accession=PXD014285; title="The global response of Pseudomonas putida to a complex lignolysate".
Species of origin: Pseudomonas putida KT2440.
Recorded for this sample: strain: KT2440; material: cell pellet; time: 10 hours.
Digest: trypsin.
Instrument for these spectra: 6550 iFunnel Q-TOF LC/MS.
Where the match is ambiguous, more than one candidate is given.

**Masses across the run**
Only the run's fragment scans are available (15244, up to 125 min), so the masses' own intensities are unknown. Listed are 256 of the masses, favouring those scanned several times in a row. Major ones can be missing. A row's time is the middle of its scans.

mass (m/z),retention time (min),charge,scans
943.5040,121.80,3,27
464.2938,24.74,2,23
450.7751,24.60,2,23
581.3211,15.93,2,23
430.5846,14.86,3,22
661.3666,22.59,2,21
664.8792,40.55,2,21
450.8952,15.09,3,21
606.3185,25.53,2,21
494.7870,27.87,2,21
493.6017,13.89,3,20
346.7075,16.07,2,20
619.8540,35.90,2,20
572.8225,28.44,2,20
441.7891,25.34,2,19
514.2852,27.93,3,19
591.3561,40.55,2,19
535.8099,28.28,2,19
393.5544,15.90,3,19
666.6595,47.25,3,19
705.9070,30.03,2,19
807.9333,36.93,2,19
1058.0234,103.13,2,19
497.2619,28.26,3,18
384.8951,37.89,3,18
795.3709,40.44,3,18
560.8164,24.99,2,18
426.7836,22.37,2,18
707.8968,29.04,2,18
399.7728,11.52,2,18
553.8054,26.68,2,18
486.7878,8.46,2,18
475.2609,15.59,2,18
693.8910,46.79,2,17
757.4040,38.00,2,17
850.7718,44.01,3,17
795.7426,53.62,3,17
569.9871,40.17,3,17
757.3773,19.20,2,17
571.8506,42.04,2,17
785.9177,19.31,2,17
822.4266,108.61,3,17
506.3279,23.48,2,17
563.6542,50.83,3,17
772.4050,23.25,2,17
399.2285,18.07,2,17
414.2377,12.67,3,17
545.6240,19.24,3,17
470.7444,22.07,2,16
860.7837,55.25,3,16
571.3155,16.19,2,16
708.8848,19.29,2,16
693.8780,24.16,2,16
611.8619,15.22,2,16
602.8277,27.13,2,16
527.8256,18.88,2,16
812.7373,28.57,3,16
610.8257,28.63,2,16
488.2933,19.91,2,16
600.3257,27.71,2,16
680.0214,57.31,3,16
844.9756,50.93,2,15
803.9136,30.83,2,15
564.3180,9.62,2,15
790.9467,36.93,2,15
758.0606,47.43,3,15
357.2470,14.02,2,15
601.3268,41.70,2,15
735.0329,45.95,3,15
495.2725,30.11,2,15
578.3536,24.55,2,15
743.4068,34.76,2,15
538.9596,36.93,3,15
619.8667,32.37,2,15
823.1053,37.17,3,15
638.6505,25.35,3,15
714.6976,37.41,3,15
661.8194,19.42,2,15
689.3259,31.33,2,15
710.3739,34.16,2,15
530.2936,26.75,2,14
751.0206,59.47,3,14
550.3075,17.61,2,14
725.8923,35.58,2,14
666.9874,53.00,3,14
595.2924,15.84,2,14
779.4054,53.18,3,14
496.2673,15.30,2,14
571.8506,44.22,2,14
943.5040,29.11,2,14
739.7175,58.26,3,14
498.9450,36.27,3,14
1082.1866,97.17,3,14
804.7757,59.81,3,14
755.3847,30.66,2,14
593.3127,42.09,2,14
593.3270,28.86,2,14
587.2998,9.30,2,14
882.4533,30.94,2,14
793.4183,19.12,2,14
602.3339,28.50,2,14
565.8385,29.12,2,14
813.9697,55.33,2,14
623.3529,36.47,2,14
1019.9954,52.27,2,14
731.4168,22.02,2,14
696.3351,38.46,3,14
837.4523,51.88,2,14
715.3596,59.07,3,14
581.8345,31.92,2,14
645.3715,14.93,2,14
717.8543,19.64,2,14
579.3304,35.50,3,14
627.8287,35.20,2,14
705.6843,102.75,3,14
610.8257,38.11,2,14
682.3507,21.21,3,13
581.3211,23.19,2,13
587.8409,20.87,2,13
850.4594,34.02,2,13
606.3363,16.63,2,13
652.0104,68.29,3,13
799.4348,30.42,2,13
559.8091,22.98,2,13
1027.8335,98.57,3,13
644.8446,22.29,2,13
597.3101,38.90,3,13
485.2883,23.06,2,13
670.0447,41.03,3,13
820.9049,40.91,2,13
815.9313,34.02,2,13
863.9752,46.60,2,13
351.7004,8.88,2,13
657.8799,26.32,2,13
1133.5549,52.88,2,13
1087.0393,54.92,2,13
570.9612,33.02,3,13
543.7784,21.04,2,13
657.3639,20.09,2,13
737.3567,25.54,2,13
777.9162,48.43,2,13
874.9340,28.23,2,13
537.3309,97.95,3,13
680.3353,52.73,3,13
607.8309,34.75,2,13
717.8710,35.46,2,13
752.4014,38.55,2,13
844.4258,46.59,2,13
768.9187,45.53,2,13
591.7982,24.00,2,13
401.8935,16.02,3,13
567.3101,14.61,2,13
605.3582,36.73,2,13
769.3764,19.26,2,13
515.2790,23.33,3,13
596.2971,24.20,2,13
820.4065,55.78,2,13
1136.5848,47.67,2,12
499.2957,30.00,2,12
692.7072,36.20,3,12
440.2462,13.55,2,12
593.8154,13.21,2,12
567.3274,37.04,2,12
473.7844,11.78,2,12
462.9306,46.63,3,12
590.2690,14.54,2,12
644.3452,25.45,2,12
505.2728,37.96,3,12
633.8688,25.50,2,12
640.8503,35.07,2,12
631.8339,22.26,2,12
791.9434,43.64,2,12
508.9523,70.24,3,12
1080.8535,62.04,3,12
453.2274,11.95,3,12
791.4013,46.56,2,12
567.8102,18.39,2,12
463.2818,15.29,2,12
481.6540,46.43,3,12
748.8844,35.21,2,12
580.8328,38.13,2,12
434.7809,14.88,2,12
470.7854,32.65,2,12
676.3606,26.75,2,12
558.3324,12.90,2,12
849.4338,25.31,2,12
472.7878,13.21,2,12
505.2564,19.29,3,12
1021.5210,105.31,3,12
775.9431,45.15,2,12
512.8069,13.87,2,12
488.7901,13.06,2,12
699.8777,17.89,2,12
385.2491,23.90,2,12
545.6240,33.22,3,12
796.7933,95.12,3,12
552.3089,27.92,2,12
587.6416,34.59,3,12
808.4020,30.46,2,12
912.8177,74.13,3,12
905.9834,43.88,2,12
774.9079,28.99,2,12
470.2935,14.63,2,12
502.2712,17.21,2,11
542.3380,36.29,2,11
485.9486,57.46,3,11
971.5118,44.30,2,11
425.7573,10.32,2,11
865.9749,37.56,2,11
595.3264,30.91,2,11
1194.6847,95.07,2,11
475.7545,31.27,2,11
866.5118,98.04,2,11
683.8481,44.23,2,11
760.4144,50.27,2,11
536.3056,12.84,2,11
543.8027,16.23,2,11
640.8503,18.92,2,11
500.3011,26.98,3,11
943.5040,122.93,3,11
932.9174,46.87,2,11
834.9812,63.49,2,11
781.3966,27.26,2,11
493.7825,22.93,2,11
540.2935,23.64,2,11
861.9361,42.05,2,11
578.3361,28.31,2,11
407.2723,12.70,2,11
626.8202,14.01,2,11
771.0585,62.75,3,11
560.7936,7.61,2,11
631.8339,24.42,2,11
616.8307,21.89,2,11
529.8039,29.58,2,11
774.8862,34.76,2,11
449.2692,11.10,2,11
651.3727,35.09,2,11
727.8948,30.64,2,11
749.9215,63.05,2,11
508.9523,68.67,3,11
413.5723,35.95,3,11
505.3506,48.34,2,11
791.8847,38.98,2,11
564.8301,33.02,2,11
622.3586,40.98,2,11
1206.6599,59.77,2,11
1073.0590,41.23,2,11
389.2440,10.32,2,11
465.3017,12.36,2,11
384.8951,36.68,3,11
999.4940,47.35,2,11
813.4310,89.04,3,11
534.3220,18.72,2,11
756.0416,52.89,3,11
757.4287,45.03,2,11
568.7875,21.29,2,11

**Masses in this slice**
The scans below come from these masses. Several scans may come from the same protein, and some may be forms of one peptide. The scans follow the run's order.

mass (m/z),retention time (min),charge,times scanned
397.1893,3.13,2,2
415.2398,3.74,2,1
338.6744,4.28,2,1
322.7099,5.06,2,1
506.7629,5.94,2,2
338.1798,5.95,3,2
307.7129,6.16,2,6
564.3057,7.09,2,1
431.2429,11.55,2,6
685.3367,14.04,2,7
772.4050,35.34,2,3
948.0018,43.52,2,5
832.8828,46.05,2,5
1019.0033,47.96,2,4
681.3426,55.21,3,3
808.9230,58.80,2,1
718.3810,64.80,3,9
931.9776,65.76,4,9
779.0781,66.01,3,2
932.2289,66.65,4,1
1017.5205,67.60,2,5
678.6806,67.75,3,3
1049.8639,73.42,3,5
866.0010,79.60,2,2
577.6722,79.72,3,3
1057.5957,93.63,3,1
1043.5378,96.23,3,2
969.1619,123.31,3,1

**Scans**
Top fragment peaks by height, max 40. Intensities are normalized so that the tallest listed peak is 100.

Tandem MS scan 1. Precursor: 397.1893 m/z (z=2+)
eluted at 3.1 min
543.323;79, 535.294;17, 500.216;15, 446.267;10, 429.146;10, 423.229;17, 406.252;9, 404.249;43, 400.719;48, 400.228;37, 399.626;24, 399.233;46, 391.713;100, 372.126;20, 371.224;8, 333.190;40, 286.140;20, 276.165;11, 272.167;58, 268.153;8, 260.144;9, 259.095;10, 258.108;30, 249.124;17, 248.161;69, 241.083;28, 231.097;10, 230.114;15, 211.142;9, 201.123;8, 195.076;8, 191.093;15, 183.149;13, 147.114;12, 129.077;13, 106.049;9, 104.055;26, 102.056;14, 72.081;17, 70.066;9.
Proposed sequence: EEMGVTK [95%]
Interpreted peaks: 248.161 -> y2, 404.249 -> y4, 241.083 -> b2-H2O, 104.055 -> imm M, 372.126 -> b3-H2O, 535.294 -> y5, 72.081 -> imm V, 102.056 -> a1, 147.114 -> y1, 231.097 -> a2, 429.146 -> b4-H2O, 259.095 -> b2, 268.153 -> y5(2+)

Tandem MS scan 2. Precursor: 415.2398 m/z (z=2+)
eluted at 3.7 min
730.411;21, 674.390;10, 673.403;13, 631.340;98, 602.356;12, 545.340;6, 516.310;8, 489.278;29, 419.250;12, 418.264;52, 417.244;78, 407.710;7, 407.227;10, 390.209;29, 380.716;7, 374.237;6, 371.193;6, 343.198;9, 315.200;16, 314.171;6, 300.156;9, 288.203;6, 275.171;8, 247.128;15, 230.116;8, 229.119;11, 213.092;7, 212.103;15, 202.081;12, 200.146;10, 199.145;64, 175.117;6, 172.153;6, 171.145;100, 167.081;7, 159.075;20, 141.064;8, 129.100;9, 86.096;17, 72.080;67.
Proposed sequence: VVDAAVQK [98%]
Interpreted peaks: 631.340 -> y6, 72.080 -> imm V, 199.145 -> b2, 730.411 -> y7, 200.146 -> b2 M+1, 275.171 -> y2, 516.310 -> y5, 314.171 -> b3, 374.237 -> y3

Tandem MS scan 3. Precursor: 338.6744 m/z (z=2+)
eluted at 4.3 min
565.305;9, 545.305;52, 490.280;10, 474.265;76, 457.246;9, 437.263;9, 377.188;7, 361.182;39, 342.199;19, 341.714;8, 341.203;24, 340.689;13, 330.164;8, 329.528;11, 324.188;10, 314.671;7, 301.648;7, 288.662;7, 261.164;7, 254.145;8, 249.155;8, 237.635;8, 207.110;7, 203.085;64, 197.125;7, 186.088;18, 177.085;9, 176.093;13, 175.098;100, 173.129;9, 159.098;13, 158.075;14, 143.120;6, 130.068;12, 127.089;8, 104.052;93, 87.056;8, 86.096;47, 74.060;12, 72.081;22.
Proposed sequence: MAAAQGK [70%]
Interpreted peaks: 104.052 -> imm M, 474.265 -> y5, 203.085 -> b2, 545.305 -> y6, 457.246 -> y5-NH3, 330.164 -> prec-NH3(2+), 237.635 -> y5(2+)

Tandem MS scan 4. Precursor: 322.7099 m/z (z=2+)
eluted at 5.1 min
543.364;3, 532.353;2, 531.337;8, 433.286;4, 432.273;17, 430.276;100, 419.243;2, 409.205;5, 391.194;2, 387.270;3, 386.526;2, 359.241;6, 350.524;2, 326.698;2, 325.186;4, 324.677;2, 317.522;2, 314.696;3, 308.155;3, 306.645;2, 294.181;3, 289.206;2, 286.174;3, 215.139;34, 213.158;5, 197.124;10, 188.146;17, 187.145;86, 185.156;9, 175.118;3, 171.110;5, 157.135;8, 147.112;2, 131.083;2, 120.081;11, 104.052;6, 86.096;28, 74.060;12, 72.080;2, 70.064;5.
Proposed sequence: unassigned

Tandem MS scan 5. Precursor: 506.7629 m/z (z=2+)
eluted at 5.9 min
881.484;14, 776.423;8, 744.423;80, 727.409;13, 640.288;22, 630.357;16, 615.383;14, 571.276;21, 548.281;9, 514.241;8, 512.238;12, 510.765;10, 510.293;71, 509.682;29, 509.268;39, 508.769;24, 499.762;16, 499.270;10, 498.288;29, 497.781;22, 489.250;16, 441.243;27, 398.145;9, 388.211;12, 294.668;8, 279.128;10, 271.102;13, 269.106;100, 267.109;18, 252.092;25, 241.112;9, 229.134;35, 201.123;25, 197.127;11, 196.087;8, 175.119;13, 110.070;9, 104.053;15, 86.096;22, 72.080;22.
Proposed sequence: MHELEVVR [99%]
Interpreted peaks: 269.106 -> b2, 744.423 -> y6, 441.243 -> y7(2+), 72.080 -> imm V, 86.096 -> imm L/I, 267.109 -> int(HE), 104.053 -> imm M, 881.484 -> y7, 615.383 -> y5, 175.119 -> y1, 398.145 -> b3, 241.112 -> a2, 110.070 -> imm H

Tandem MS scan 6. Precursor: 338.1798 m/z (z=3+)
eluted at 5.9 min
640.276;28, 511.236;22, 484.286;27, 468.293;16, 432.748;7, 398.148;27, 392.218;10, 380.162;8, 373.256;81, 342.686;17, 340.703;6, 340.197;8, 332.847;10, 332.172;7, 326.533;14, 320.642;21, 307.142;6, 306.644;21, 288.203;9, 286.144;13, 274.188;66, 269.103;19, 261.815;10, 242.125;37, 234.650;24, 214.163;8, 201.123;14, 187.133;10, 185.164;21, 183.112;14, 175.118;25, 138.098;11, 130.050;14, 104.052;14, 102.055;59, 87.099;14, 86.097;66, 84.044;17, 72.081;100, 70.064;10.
Same neutral mass as scan 5, in a different charge state and at about the same time. The peaks in common include scan 5's b2, b3 and y1.
Proposed sequence: MHELEVVR [90%]
Interpreted peaks: 72.081 -> imm V, 373.256 -> y3, 86.097 -> imm L/I, 274.188 -> y2, 102.055 -> imm E, 640.276 -> b5, 398.148 -> b3, 484.286 -> y4-H2O, 175.118 -> y1, 511.236 -> b4, 320.642 -> b5(2+), 269.103 -> b2, 84.044 -> imm E-H2O, 104.052 -> imm M, 87.099 -> imm L/I M+1, 187.133 -> y3(2+), 332.172 -> prec-H2O(3+)

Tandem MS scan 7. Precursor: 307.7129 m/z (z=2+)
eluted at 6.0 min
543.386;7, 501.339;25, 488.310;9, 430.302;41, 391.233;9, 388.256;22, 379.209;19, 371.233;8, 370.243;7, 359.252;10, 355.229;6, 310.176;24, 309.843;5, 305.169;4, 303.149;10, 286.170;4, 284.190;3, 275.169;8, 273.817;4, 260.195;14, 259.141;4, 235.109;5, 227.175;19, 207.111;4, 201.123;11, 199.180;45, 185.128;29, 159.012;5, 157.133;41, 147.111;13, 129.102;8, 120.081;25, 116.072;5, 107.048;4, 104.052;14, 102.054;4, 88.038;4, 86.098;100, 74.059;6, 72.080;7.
Proposed sequence: no confident match

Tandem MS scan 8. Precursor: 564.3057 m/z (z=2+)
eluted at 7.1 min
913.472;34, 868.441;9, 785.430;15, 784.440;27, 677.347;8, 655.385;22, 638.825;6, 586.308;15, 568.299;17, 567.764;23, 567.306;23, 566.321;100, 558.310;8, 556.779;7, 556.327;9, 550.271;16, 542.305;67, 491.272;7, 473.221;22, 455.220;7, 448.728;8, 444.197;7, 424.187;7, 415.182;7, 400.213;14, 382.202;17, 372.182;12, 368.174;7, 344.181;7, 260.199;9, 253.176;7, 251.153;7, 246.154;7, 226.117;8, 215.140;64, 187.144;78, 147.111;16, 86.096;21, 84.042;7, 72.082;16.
Proposed sequence: TLEELPQAAR [99%]
Interpreted peaks: 187.144 -> a2, 542.305 -> y5, 215.140 -> b2, 913.472 -> y8, 784.440 -> y7, 655.385 -> y6, 473.221 -> b4, 86.096 -> imm L/I, 568.299 -> b5-H2O, 586.308 -> b5, 558.310 -> a5, 448.728 -> y8-NH3(2+), 226.117 -> int(PQ), 246.154 -> y2, 344.181 -> b3, 455.220 -> b4-H2O

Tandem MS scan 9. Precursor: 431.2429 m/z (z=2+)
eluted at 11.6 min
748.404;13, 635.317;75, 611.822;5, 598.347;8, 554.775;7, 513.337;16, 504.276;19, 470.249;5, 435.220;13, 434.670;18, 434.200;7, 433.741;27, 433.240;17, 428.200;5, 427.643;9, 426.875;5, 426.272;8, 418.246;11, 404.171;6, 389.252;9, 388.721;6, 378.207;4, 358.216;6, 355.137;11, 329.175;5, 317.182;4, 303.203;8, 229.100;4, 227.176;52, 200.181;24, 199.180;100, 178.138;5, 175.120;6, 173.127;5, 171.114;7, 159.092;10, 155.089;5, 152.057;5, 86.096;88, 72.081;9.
Proposed sequence: LLMDTLR [95%]
Interpreted peaks: 199.180 -> a2, 86.096 -> imm L/I, 635.317 -> y5, 227.176 -> b2, 504.276 -> y4, 748.404 -> y6, 389.252 -> y3, 358.216 -> b3, 175.120 -> y1

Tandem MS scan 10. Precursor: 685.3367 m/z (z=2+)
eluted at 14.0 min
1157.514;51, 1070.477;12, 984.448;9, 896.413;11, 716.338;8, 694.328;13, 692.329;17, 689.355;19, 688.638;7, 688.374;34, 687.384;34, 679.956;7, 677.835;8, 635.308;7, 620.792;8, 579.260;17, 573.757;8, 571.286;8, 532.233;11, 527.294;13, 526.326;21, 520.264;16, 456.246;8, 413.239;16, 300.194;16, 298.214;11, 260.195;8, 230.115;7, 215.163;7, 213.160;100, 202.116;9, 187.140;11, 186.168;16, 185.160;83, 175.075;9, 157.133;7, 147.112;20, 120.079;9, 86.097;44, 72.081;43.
Proposed sequence: LVSSSGFGDEMIK [90%]
Interpreted peaks: 213.160 -> b2, 1157.514 -> y11, 86.097 -> imm L/I, 72.081 -> imm V, 147.112 -> y1, 692.329 -> y6, 579.260 -> y11(2+), 300.194 -> b3, 1070.477 -> y10, 896.413 -> y8, 120.079 -> imm F, 260.195 -> y2, 456.246 -> b5-H2O, 635.308 -> y5

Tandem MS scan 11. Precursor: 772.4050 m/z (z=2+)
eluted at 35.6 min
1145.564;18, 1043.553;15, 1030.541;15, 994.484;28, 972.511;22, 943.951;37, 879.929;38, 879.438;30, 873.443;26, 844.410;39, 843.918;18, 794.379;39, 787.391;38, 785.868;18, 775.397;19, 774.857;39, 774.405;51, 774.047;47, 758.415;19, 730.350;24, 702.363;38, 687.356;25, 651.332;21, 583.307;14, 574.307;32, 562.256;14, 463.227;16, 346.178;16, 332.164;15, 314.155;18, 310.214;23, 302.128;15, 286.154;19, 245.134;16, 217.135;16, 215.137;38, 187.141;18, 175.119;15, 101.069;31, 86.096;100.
Proposed sequence: ITLADGSLAPLDMAR [90%]
Interpreted peaks: 86.096 -> imm L/I, 702.363 -> y6, 215.137 -> b2, 310.214 -> b3-H2O, 1145.564 -> y11, 187.141 -> a2, 1030.541 -> y10, 175.119 -> y1

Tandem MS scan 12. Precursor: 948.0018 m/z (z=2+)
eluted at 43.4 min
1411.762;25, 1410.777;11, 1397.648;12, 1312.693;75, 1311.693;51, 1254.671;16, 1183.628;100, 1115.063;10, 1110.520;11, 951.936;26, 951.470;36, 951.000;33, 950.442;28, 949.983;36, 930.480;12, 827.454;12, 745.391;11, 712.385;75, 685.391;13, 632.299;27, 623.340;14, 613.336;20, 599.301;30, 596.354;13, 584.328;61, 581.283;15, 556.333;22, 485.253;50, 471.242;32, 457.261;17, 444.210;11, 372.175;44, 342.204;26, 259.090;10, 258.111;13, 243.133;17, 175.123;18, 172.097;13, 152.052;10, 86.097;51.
Proposed sequence: IEELVGAPIDIISTGPDR [90%]
Interpreted peaks: 1183.628 -> y11, 712.385 -> b7, 1312.693 -> y13 M+1, 584.328 -> b5, 1311.693 -> y13, 86.097 -> imm L/I, 372.175 -> b3, 471.242 -> int(EELV), 632.299 -> y6, 342.204 -> int(ELV), 556.333 -> a5, 243.133 -> b2, 1254.671 -> y12, 623.340 -> b6-H2O, 745.391 -> y7, 259.090 -> int(EE)

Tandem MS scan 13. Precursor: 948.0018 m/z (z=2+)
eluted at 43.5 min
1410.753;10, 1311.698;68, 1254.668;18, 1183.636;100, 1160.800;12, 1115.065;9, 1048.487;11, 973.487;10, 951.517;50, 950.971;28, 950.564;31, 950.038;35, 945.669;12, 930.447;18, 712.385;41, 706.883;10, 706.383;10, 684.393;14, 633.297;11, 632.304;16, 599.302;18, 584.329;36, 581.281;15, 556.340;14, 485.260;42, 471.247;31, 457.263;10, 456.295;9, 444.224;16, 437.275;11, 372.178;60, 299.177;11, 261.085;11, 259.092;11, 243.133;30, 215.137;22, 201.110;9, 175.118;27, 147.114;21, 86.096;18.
The same precursor as scan 12 and at about the same time. Shared peaks include scan 12's b2, b3, b5, b7, y6, y11, y12 and y13.
Proposed sequence: IEELVGAPIDIISTGPDR [99%]
Interpreted peaks: 1183.636 -> y11, 1311.698 -> y13, 372.178 -> b3, 485.260 -> b4, 712.385 -> b7, 584.329 -> b5, 471.247 -> int(EELV), 243.133 -> b2, 175.118 -> y1, 215.137 -> a2, 1254.668 -> y12, 86.096 -> imm L/I, 632.304 -> y6, 444.224 -> y4, 684.393 -> a7, 259.092 -> int(EE), 457.263 -> a4, 973.487 -> y9, 1410.753 -> y14

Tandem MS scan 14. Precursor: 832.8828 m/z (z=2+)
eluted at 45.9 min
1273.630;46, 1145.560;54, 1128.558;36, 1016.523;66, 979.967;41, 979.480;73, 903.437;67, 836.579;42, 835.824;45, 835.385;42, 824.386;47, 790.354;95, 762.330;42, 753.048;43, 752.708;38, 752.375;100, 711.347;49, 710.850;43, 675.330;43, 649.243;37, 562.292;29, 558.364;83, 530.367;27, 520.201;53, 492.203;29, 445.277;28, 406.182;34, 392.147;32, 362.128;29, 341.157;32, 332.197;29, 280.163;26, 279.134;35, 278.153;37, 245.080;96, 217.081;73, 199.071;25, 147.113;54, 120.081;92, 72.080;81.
Proposed sequence: DEFGAELLDGGPWMK [99%]
Interpreted peaks: 245.080 -> b2, 790.354 -> y7, 120.081 -> imm F, 217.081 -> a2, 903.437 -> y8, 1016.523 -> y9, 147.113 -> y1, 1145.560 -> y10, 520.201 -> b5, 711.347 -> y13(2+) M+1, 1273.630 -> y12, 675.330 -> y6, 710.850 -> y13(2+), 762.330 -> b7, 278.153 -> y2, 649.243 -> b6, 392.147 -> b3

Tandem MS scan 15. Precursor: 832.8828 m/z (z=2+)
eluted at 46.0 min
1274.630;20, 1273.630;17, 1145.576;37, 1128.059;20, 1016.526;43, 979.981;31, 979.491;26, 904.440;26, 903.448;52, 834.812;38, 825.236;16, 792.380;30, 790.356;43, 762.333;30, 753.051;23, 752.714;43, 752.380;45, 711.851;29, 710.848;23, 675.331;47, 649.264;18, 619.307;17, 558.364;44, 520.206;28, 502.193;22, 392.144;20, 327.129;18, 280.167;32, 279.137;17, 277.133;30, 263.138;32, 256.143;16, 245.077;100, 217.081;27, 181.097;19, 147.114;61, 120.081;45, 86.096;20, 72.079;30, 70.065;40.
The same precursor as scan 14 and at about the same time. Shared peaks include scan 14's y1, y6, y7, y8, y9, y10, y12 and y13(2+).
Proposed sequence: DEFGAELLDGGPWMK [99%]
Interpreted peaks: 245.077 -> b2, 147.114 -> y1, 903.448 -> y8, 675.331 -> y6, 120.081 -> imm F, 790.356 -> y7, 1016.526 -> y9, 70.065 -> imm P, 1145.576 -> y10, 762.333 -> b7, 520.206 -> b5, 217.081 -> a2, 710.848 -> y13(2+), 502.193 -> b5-H2O, 1274.630 -> y12 M+1, 86.096 -> imm L/I, 392.144 -> b3, 327.129 -> int(DGGP), 1273.630 -> y12

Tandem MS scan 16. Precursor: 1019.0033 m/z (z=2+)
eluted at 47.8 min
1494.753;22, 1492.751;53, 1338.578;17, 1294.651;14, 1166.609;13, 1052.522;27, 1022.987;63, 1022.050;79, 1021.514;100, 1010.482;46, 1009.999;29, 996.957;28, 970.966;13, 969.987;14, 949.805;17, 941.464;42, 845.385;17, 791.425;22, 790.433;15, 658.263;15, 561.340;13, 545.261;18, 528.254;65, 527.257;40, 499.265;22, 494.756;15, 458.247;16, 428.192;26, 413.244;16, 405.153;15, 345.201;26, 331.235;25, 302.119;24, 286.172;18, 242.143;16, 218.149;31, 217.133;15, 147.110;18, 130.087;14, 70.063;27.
Proposed sequence: VGSGPFPTELFDETGATLAK [90%]
Interpreted peaks: 1492.751 -> y14, 1010.482 -> prec-NH3(2+), 527.257 -> b6-H2O, 218.149 -> y2, 1009.999 -> prec-H2O(2+), 1052.522 -> y10, 70.063 -> imm P, 331.235 -> y3, 545.261 -> b6, 147.110 -> y1, 790.433 -> y8, 1294.651 -> y12, 130.087 -> y1-NH3

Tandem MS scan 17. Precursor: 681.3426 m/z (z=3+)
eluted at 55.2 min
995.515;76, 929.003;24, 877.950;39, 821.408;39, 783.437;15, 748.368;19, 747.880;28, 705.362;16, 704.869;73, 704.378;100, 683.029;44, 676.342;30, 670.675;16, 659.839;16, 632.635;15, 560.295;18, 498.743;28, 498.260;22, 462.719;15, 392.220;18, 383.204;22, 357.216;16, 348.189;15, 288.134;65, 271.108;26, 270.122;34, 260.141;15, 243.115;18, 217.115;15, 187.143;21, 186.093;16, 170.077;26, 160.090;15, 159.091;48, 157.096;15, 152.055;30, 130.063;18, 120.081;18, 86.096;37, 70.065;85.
Proposed sequence: WTLFSPSEVPDLHDLTGK [90%]
Interpreted peaks: 70.065 -> imm P, 995.515 -> y9, 288.134 -> b2, 159.091 -> imm W, 821.408 -> y15(2+), 877.950 -> y16(2+), 86.096 -> imm L/I, 270.122 -> b2-H2O, 747.880 -> y14(2+), 383.204 -> b3-H2O, 498.260 -> y9(2+), 120.081 -> imm F, 392.220 -> y7(2+), 348.189 -> int(LFS), 783.437 -> y7, 260.141 -> a2

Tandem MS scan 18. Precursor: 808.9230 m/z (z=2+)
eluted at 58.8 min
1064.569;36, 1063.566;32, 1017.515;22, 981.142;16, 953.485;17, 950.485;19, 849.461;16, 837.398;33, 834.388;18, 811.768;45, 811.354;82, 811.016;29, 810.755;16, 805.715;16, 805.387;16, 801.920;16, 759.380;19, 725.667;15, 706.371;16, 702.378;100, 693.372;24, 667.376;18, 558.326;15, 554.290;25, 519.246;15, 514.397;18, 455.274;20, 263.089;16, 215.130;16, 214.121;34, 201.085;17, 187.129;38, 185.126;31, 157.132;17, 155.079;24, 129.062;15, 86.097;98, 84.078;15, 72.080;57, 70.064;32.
Proposed sequence: VNPGSVILSAEMMLR [90%]
Interpreted peaks: 702.378 -> y13(2+), 86.097 -> imm L/I, 72.080 -> imm V, 1064.569 -> y9 M+1, 214.121 -> b2, 837.398 -> y7, 70.064 -> imm P, 1063.566 -> y9, 554.290 -> b6, 693.372 -> y13-H2O(2+), 759.380 -> y14(2+), 950.485 -> y8, 667.376 -> b7, 263.089 -> int(MM)

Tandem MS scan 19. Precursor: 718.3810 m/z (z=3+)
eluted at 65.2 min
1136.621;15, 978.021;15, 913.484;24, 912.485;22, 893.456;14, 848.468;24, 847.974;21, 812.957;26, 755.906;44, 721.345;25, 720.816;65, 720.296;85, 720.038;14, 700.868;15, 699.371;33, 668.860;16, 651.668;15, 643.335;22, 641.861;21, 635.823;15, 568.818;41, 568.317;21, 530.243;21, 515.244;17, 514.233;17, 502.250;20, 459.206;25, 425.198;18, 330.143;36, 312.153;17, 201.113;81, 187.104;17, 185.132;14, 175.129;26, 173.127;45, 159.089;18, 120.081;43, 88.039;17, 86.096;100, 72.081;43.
Proposed sequence: SLEEALLDFPGAAIVISHDR [90%]
Interpreted peaks: 86.096 -> imm L/I, 173.127 -> a2, 755.906 -> y14(2+), 72.081 -> imm V, 120.081 -> imm F, 699.371 -> y13(2+), 459.206 -> b4, 848.468 -> y16(2+) M+1, 643.335 -> b6, 912.485 -> y17(2+), 641.861 -> y12(2+), 568.317 -> y11(2+), 847.974 -> y16(2+), 530.243 -> b5, 502.250 -> a5, 88.039 -> imm D, 514.233 -> y4, 312.153 -> b3-H2O

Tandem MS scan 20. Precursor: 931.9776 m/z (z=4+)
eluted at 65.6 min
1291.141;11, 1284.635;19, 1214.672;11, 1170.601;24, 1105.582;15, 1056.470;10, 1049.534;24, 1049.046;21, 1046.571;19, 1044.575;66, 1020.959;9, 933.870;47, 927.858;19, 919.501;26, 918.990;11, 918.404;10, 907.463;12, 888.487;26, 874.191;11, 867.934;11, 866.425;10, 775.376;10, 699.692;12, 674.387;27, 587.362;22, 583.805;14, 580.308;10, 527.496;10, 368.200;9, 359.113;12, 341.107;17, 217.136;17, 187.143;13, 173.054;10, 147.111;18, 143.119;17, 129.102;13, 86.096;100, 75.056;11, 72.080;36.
Proposed sequence: ITVNADHSLNVPDHPIIPYIEGDGIGVDVSPVMIK [90%]
Interpreted peaks: 86.096 -> imm L/I, 1044.575 -> y10, 72.080 -> imm V, 674.387 -> y6, 888.487 -> y8, 587.362 -> y5, 1049.046 -> b19(2+), 1284.635 -> b24(2+), 147.111 -> y1, 1105.582 -> b20(2+), 129.102 -> y1-H2O, 187.143 -> a2, 699.692 -> b19(3+), 1214.672 -> y12, 918.990 -> b17(2+), 173.054 -> int(GD)

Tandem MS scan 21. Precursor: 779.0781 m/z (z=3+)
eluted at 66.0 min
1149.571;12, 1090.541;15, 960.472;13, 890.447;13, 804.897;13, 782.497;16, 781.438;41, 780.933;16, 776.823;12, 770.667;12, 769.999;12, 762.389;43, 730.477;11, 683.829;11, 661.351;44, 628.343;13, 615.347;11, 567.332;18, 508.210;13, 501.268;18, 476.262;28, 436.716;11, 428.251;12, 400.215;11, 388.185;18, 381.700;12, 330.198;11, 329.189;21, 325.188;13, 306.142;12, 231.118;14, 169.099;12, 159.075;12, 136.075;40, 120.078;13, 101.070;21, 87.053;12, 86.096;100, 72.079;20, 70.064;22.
Proposed sequence: ITQSALILEYLAEQTGQFGPR [90%]
Interpreted peaks: 86.096 -> imm L/I, 661.351 -> y6, 762.389 -> y7, 136.075 -> imm Y, 476.262 -> y4, 70.064 -> imm P, 329.189 -> y3, 101.070 -> imm Q, 501.268 -> b5, 388.185 -> int(TQSA), 1090.541 -> y10, 120.078 -> imm F, 890.447 -> y8, 325.188 -> b3-H2O, 804.897 -> y14(2+), 159.075 -> int(SA), 381.700 -> y7(2+), 436.716 -> y8-H2O(2+), 683.829 -> y12(2+)

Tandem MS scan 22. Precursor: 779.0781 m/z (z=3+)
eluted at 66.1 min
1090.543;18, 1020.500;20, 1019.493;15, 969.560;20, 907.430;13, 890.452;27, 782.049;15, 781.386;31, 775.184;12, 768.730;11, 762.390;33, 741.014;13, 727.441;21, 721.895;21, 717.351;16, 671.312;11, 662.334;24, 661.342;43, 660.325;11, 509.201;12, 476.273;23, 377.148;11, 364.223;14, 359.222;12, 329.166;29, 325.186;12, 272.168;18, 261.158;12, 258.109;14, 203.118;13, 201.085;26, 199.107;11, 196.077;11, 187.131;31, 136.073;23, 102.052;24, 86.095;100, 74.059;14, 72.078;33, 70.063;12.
The same precursor as scan 21 and at about the same time. The peaks in common include scan 21's y6, y7, y8 and y10.
Proposed sequence: ITQSALILEYLAEQTGQFGPR [90%]
Interpreted peaks: 86.095 -> imm L/I, 661.342 -> y6, 762.390 -> y7, 890.452 -> y8, 136.073 -> imm Y, 727.441 -> b7, 969.560 -> b9, 272.168 -> y2, 1090.543 -> y10, 1019.493 -> y9, 258.109 -> int(EQ), 70.063 -> imm P, 325.186 -> b3-H2O

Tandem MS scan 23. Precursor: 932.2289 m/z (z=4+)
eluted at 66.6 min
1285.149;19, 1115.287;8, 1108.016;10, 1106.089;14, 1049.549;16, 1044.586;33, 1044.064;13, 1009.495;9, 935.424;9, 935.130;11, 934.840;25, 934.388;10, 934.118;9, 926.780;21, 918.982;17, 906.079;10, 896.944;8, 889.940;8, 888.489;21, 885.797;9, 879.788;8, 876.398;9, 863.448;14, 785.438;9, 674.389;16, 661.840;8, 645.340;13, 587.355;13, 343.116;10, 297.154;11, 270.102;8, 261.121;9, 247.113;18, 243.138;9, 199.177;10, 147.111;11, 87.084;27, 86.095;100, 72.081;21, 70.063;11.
Proposed sequence: ITVNADHSLN(+0.98)VPDHPIIPYIEGDGIGVDVSPVMIK [20%] or ITVNADHSLNVPDHPIIPYIEGDGIGVDVSPVMIK isolated at M+1 [20%] or ITVN(+0.98)ADHSLNVPDHPIIPYIEGDGIGVDVSPVMIK [15%]
Interpreted peaks for the first candidate: 86.095 -> imm L/I, 1044.586 -> y10, 72.081 -> imm V, 888.489 -> y8, 1285.149 -> b24(2+), 674.389 -> y6, 1049.549 -> b19(2+), 1106.089 -> b20(2+), 587.355 -> y5, 70.063 -> imm P, 147.111 -> y1

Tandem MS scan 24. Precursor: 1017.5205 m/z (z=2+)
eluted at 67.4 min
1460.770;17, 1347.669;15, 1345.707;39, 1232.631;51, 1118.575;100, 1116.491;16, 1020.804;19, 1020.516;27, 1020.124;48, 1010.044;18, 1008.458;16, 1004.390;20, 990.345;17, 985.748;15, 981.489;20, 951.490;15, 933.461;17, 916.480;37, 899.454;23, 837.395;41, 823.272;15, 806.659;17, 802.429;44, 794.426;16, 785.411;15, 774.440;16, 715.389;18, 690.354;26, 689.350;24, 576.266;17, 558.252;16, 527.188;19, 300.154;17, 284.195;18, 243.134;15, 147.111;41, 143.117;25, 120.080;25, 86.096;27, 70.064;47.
Proposed sequence: GIEFELLNPALADFDLEK [90%]
Interpreted peaks: 1118.575 -> y10, 1232.631 -> y11, 70.064 -> imm P, 802.429 -> b7, 147.111 -> y1, 837.395 -> y7, 1345.707 -> y12, 916.480 -> b8, 86.096 -> imm L/I, 143.117 -> a2, 120.080 -> imm F, 689.350 -> b6, 899.454 -> b8-NH3, 300.154 -> b3, 933.461 -> y8-NH3, 576.266 -> b5, 794.426 -> y14(2+), 774.440 -> a7, 558.252 -> b5-H2O, 785.411 -> y14-H2O(2+), 243.134 -> int(IE)

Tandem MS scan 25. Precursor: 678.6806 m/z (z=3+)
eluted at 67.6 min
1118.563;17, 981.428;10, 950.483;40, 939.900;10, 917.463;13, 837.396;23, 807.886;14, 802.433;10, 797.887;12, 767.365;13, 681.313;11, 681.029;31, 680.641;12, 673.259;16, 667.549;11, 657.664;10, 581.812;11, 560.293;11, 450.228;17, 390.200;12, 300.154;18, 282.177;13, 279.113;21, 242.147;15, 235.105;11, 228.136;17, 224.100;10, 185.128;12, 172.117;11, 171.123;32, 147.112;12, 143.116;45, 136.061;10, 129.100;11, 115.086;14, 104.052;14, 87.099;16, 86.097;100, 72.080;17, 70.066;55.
The same neutral mass as scan 24, at another charge and at about the same time. Shared peaks include scan 24's b3, b7, y1, y7 and y10.
Proposed sequence: GIEFELLNPALADFDLEK [90%]
Interpreted peaks: 86.097 -> imm L/I, 70.066 -> imm P, 143.116 -> a2, 950.483 -> y8, 837.396 -> y7, 300.154 -> b3, 228.136 -> int(LN), 1118.563 -> y10, 87.099 -> imm L/I M+1, 147.112 -> y1, 390.200 -> int(IEF), 185.128 -> int(AL), 129.100 -> y1-H2O, 802.433 -> b7

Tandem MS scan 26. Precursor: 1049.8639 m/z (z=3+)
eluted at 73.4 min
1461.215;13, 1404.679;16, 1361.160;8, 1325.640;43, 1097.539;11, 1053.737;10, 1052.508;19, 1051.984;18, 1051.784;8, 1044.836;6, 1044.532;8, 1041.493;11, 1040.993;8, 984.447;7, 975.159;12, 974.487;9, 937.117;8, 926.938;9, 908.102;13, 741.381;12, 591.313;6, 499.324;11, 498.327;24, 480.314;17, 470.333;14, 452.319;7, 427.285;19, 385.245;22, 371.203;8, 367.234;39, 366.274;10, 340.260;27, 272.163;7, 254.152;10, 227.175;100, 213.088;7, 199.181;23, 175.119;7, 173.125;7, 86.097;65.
Proposed sequence: LLLSAPDMLLLDEPTNHLDADSVAWLER [90%]
Interpreted peaks: 227.175 -> b2, 86.097 -> imm L/I, 1325.640 -> y23(2+), 340.260 -> b3, 498.327 -> b5, 199.181 -> a2, 385.245 -> int(LLSA), 427.285 -> b4, 480.314 -> b5-H2O, 1404.679 -> y25(2+), 470.333 -> a5, 1461.215 -> y26(2+), 1041.493 -> y18(2+) M+1, 1097.539 -> y19(2+), 926.938 -> y16(2+), 1361.160 -> y24(2+), 1040.993 -> y18(2+), 175.119 -> y1, 984.447 -> y17(2+), 213.088 -> int(PD)

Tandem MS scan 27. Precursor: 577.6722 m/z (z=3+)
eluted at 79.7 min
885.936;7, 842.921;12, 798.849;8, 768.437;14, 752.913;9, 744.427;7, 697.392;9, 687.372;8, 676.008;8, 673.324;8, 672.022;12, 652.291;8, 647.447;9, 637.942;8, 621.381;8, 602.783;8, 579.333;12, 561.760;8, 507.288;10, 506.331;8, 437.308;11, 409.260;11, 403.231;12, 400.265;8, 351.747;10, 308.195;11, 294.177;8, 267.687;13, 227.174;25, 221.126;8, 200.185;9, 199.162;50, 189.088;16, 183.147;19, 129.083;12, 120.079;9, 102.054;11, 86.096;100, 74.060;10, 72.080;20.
Proposed sequence: IIIPPLTSEFLNVFK [90%]
Interpreted peaks: 86.096 -> imm L/I, 227.174 -> b2, 72.080 -> imm V, 308.195 -> int(IPP), 437.308 -> b4, 102.054 -> imm E, 74.060 -> y1(2+), 507.288 -> y4, 752.913 -> y13(2+), 647.447 -> b6, 120.079 -> imm F, 687.372 -> y12-H2O(2+), 294.177 -> y2

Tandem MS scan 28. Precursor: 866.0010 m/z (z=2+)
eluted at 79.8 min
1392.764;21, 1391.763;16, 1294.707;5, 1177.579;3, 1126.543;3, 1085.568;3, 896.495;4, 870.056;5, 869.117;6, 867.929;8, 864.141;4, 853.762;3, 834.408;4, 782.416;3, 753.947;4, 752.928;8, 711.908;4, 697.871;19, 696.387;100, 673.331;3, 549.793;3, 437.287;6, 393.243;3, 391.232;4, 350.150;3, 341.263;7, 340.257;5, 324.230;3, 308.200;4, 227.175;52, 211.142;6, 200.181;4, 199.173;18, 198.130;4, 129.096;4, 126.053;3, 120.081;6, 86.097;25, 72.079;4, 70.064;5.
Proposed sequence: IIIPPLTSEFLNVFK [90%]
Interpreted peaks: 696.387 -> y12(2+), 227.175 -> b2, 86.097 -> imm L/I, 1392.764 -> y12 M+1, 1391.763 -> y12, 752.928 -> y13(2+), 120.081 -> imm F, 70.064 -> imm P, 340.257 -> b3, 1294.707 -> y11, 72.079 -> imm V, 896.495 -> y7, 308.200 -> int(IPP), 324.230 -> int(IIP), 393.243 -> y3

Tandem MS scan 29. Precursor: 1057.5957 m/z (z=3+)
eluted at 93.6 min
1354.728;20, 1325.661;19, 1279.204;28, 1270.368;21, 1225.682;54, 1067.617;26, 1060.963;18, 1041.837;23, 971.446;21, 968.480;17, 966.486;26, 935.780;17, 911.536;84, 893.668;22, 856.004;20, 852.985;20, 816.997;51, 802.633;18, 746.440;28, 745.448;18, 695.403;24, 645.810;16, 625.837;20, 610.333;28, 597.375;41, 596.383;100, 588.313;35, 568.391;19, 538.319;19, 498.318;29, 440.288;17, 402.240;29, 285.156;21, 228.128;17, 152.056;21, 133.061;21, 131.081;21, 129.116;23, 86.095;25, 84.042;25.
Proposed sequence: unidentified
Part of the spectrum fits: IVAGVGVPQISAIANVAAALEGTGVPLIADGGIR [z=3] - 440.288 -> b5, 588.313 -> y6, 911.536 -> y9, 1067.617 -> y11, 1225.682 -> y13, 1354.728 -> y14

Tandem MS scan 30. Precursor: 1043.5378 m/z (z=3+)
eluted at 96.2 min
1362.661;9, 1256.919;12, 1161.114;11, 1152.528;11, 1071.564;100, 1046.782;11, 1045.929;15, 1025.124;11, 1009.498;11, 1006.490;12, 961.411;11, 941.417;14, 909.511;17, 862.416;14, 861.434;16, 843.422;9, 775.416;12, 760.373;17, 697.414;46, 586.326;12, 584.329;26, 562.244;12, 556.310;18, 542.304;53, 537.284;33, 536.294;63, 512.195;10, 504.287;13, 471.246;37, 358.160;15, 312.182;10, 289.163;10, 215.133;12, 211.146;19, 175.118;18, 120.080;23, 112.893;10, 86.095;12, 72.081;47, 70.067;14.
Proposed sequence: LEDLILPIFVEEGIDDFVPITSMPGVNR [90%]
Interpreted peaks: 1071.564 -> y10, 536.294 -> y10(2+), 542.304 -> y5, 72.081 -> imm V, 697.414 -> b6, 471.246 -> b4, 584.329 -> b5, 120.080 -> imm F, 211.146 -> int(LP), 175.118 -> y1, 760.373 -> y7, 861.434 -> y8, 358.160 -> b3, 70.067 -> imm P, 86.095 -> imm L/I, 586.326 -> int(PIFVE), 289.163 -> y2, 843.422 -> y8-H2O

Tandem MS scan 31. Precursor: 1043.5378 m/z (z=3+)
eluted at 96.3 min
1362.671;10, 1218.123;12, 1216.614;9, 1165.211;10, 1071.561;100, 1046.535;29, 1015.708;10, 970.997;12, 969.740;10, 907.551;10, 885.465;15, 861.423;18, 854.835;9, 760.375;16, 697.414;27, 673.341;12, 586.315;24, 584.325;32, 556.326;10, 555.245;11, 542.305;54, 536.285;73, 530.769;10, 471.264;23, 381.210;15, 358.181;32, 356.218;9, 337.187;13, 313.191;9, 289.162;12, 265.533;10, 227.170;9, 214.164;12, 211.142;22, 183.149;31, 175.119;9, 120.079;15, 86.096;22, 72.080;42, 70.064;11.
Same precursor as scan 30 and at about the same time. Shared peaks include that scan's b6, y1, y2, y5, y7, y8, y10 and y10(2+).
Proposed sequence: LEDLILPIFVEEGIDDFVPITSMPGVNR [90%]
Interpreted peaks: 1071.561 -> y10, 536.285 -> y10(2+), 542.305 -> y5, 72.080 -> imm V, 584.325 -> b5, 183.149 -> int(LP-CO), 697.414 -> b6, 86.096 -> imm L/I, 211.142 -> int(LP), 861.423 -> y8, 760.375 -> y7, 120.079 -> imm F, 289.162 -> y2, 673.341 -> y6, 70.064 -> imm P, 907.551 -> b8, 175.119 -> y1, 1216.614 -> y22(2+)

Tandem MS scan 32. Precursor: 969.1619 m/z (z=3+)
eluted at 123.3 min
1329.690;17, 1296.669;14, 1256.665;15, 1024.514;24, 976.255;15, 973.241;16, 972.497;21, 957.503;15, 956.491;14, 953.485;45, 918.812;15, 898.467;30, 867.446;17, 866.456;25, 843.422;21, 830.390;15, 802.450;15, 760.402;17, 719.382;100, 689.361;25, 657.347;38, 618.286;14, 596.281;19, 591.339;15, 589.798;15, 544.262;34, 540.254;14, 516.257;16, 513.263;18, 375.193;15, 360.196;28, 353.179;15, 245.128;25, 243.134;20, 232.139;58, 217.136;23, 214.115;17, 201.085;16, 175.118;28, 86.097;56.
Proposed sequence: TAEELLGELVAAALEELEASFPYVQGR [90%]
Interpreted peaks: 719.382 -> y6, 232.139 -> y2, 86.097 -> imm L/I, 953.485 -> y8, 657.347 -> b6, 544.262 -> b5, 360.196 -> y3, 175.118 -> y1, 866.456 -> y7, 245.128 -> int(FP), 1024.514 -> y9, 843.422 -> b8, 243.134 -> int(EL), 201.085 -> int(AE), 957.503 -> b9 M+1, 956.491 -> b9

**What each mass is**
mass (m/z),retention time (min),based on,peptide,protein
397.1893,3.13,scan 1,EEMGVTK,icd
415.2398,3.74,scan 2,VVDAAVQK,icd
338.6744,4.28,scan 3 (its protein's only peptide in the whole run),MAAAQGK (uncertain),"Bacteriophage N4 adsorption protein A C-terminal domain-containing protein (A0A177SUL7), if the peptide is right (rests on one peptide)"
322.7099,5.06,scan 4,unlabelled,-
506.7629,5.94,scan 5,MHELEVVR,rplR
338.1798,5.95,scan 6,MHELEVVR,rplR
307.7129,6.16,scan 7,unlabelled,-
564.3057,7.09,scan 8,TLEELPQAAR,purA
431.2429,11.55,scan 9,LLMDTLR,nrdA
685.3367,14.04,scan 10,LVSSSGFGDEMIK,icd
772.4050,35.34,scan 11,ITLADGSLAPLDMAR,nrdA
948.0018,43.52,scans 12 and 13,IEELVGAPIDIISTGPDR,purA
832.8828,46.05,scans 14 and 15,DEFGAELLDGGPWMK,icd
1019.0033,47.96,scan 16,VGSGPFPTELFDETGATLAK,purA
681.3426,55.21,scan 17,WTLFSPSEVPDLHDLTGK,nrdA
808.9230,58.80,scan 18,VNPGSVILSAEMMLR,icd
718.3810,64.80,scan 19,SLEEALLDFPGAAIVISHDR,ettA
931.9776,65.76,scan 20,ITVNADHSLNVPDHPIIPYIEGDGIGVDVSPVMIK,icd
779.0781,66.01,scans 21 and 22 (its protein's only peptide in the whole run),ITQSALILEYLAEQTGQFGPR,Glutathione S-transferase family protein (Q88GI1) (rests on one peptide)
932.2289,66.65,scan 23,ITVNADHSLN(+0.98)VPDHPIIPYIEGDGIGVDVSPVMIK (only a guess),"icd, if the peptide is right"
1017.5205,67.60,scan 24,GIEFELLNPALADFDLEK,nrdA
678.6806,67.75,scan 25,GIEFELLNPALADFDLEK,nrdA
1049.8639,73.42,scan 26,LLLSAPDMLLLDEPTNHLDADSVAWLER,ettA
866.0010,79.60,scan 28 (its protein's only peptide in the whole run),IIIPPLTSEFLNVFK,gltJ (rests on one peptide)
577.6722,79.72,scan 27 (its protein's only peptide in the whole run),IIIPPLTSEFLNVFK,gltJ (rests on one peptide)
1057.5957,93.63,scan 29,unlabelled,-
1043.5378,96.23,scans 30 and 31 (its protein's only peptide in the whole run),LEDLILPIFVEEGIDDFVPITSMPGVNR,hemB (rests on one peptide)
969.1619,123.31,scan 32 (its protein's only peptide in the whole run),TAEELLGELVAAALEELEASFPYVQGR,Pilin assembly protein (Q88MR5) (rests on one peptide)

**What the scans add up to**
- Scans 1, 2, 10, 14, 15, 18 and 20: 6 peptides of Isocitrate dehydrogenase [NADP] (icd, Q88FS2). These scans cover residues 15-57, 183-189, 253-267, 353-367 and 404-416 of its 418 residues. Scan 23 may belong here too.
- Scans 8, 12, 13 and 16: 3 peptides of Adenylosuccinate synthetase (purA, Q88DD8). These scans cover residues 274-293, 387-396 and 402-419 of its 430 residues.
- Scans 9, 11, 17, 24 and 25: 4 peptides of Ribonucleoside-diphosphate reductase (nrdA, Q88NM8). These scans cover residues 150-164, 226-232, 265-282 and 501-518 of its 959 residues.
- Scans 19 and 26: 2 peptides of Energy-dependent translational throttle protein EttA (ettA, Q88Q24). These scans cover residues 176-203 and 482-501 of its 555 residues.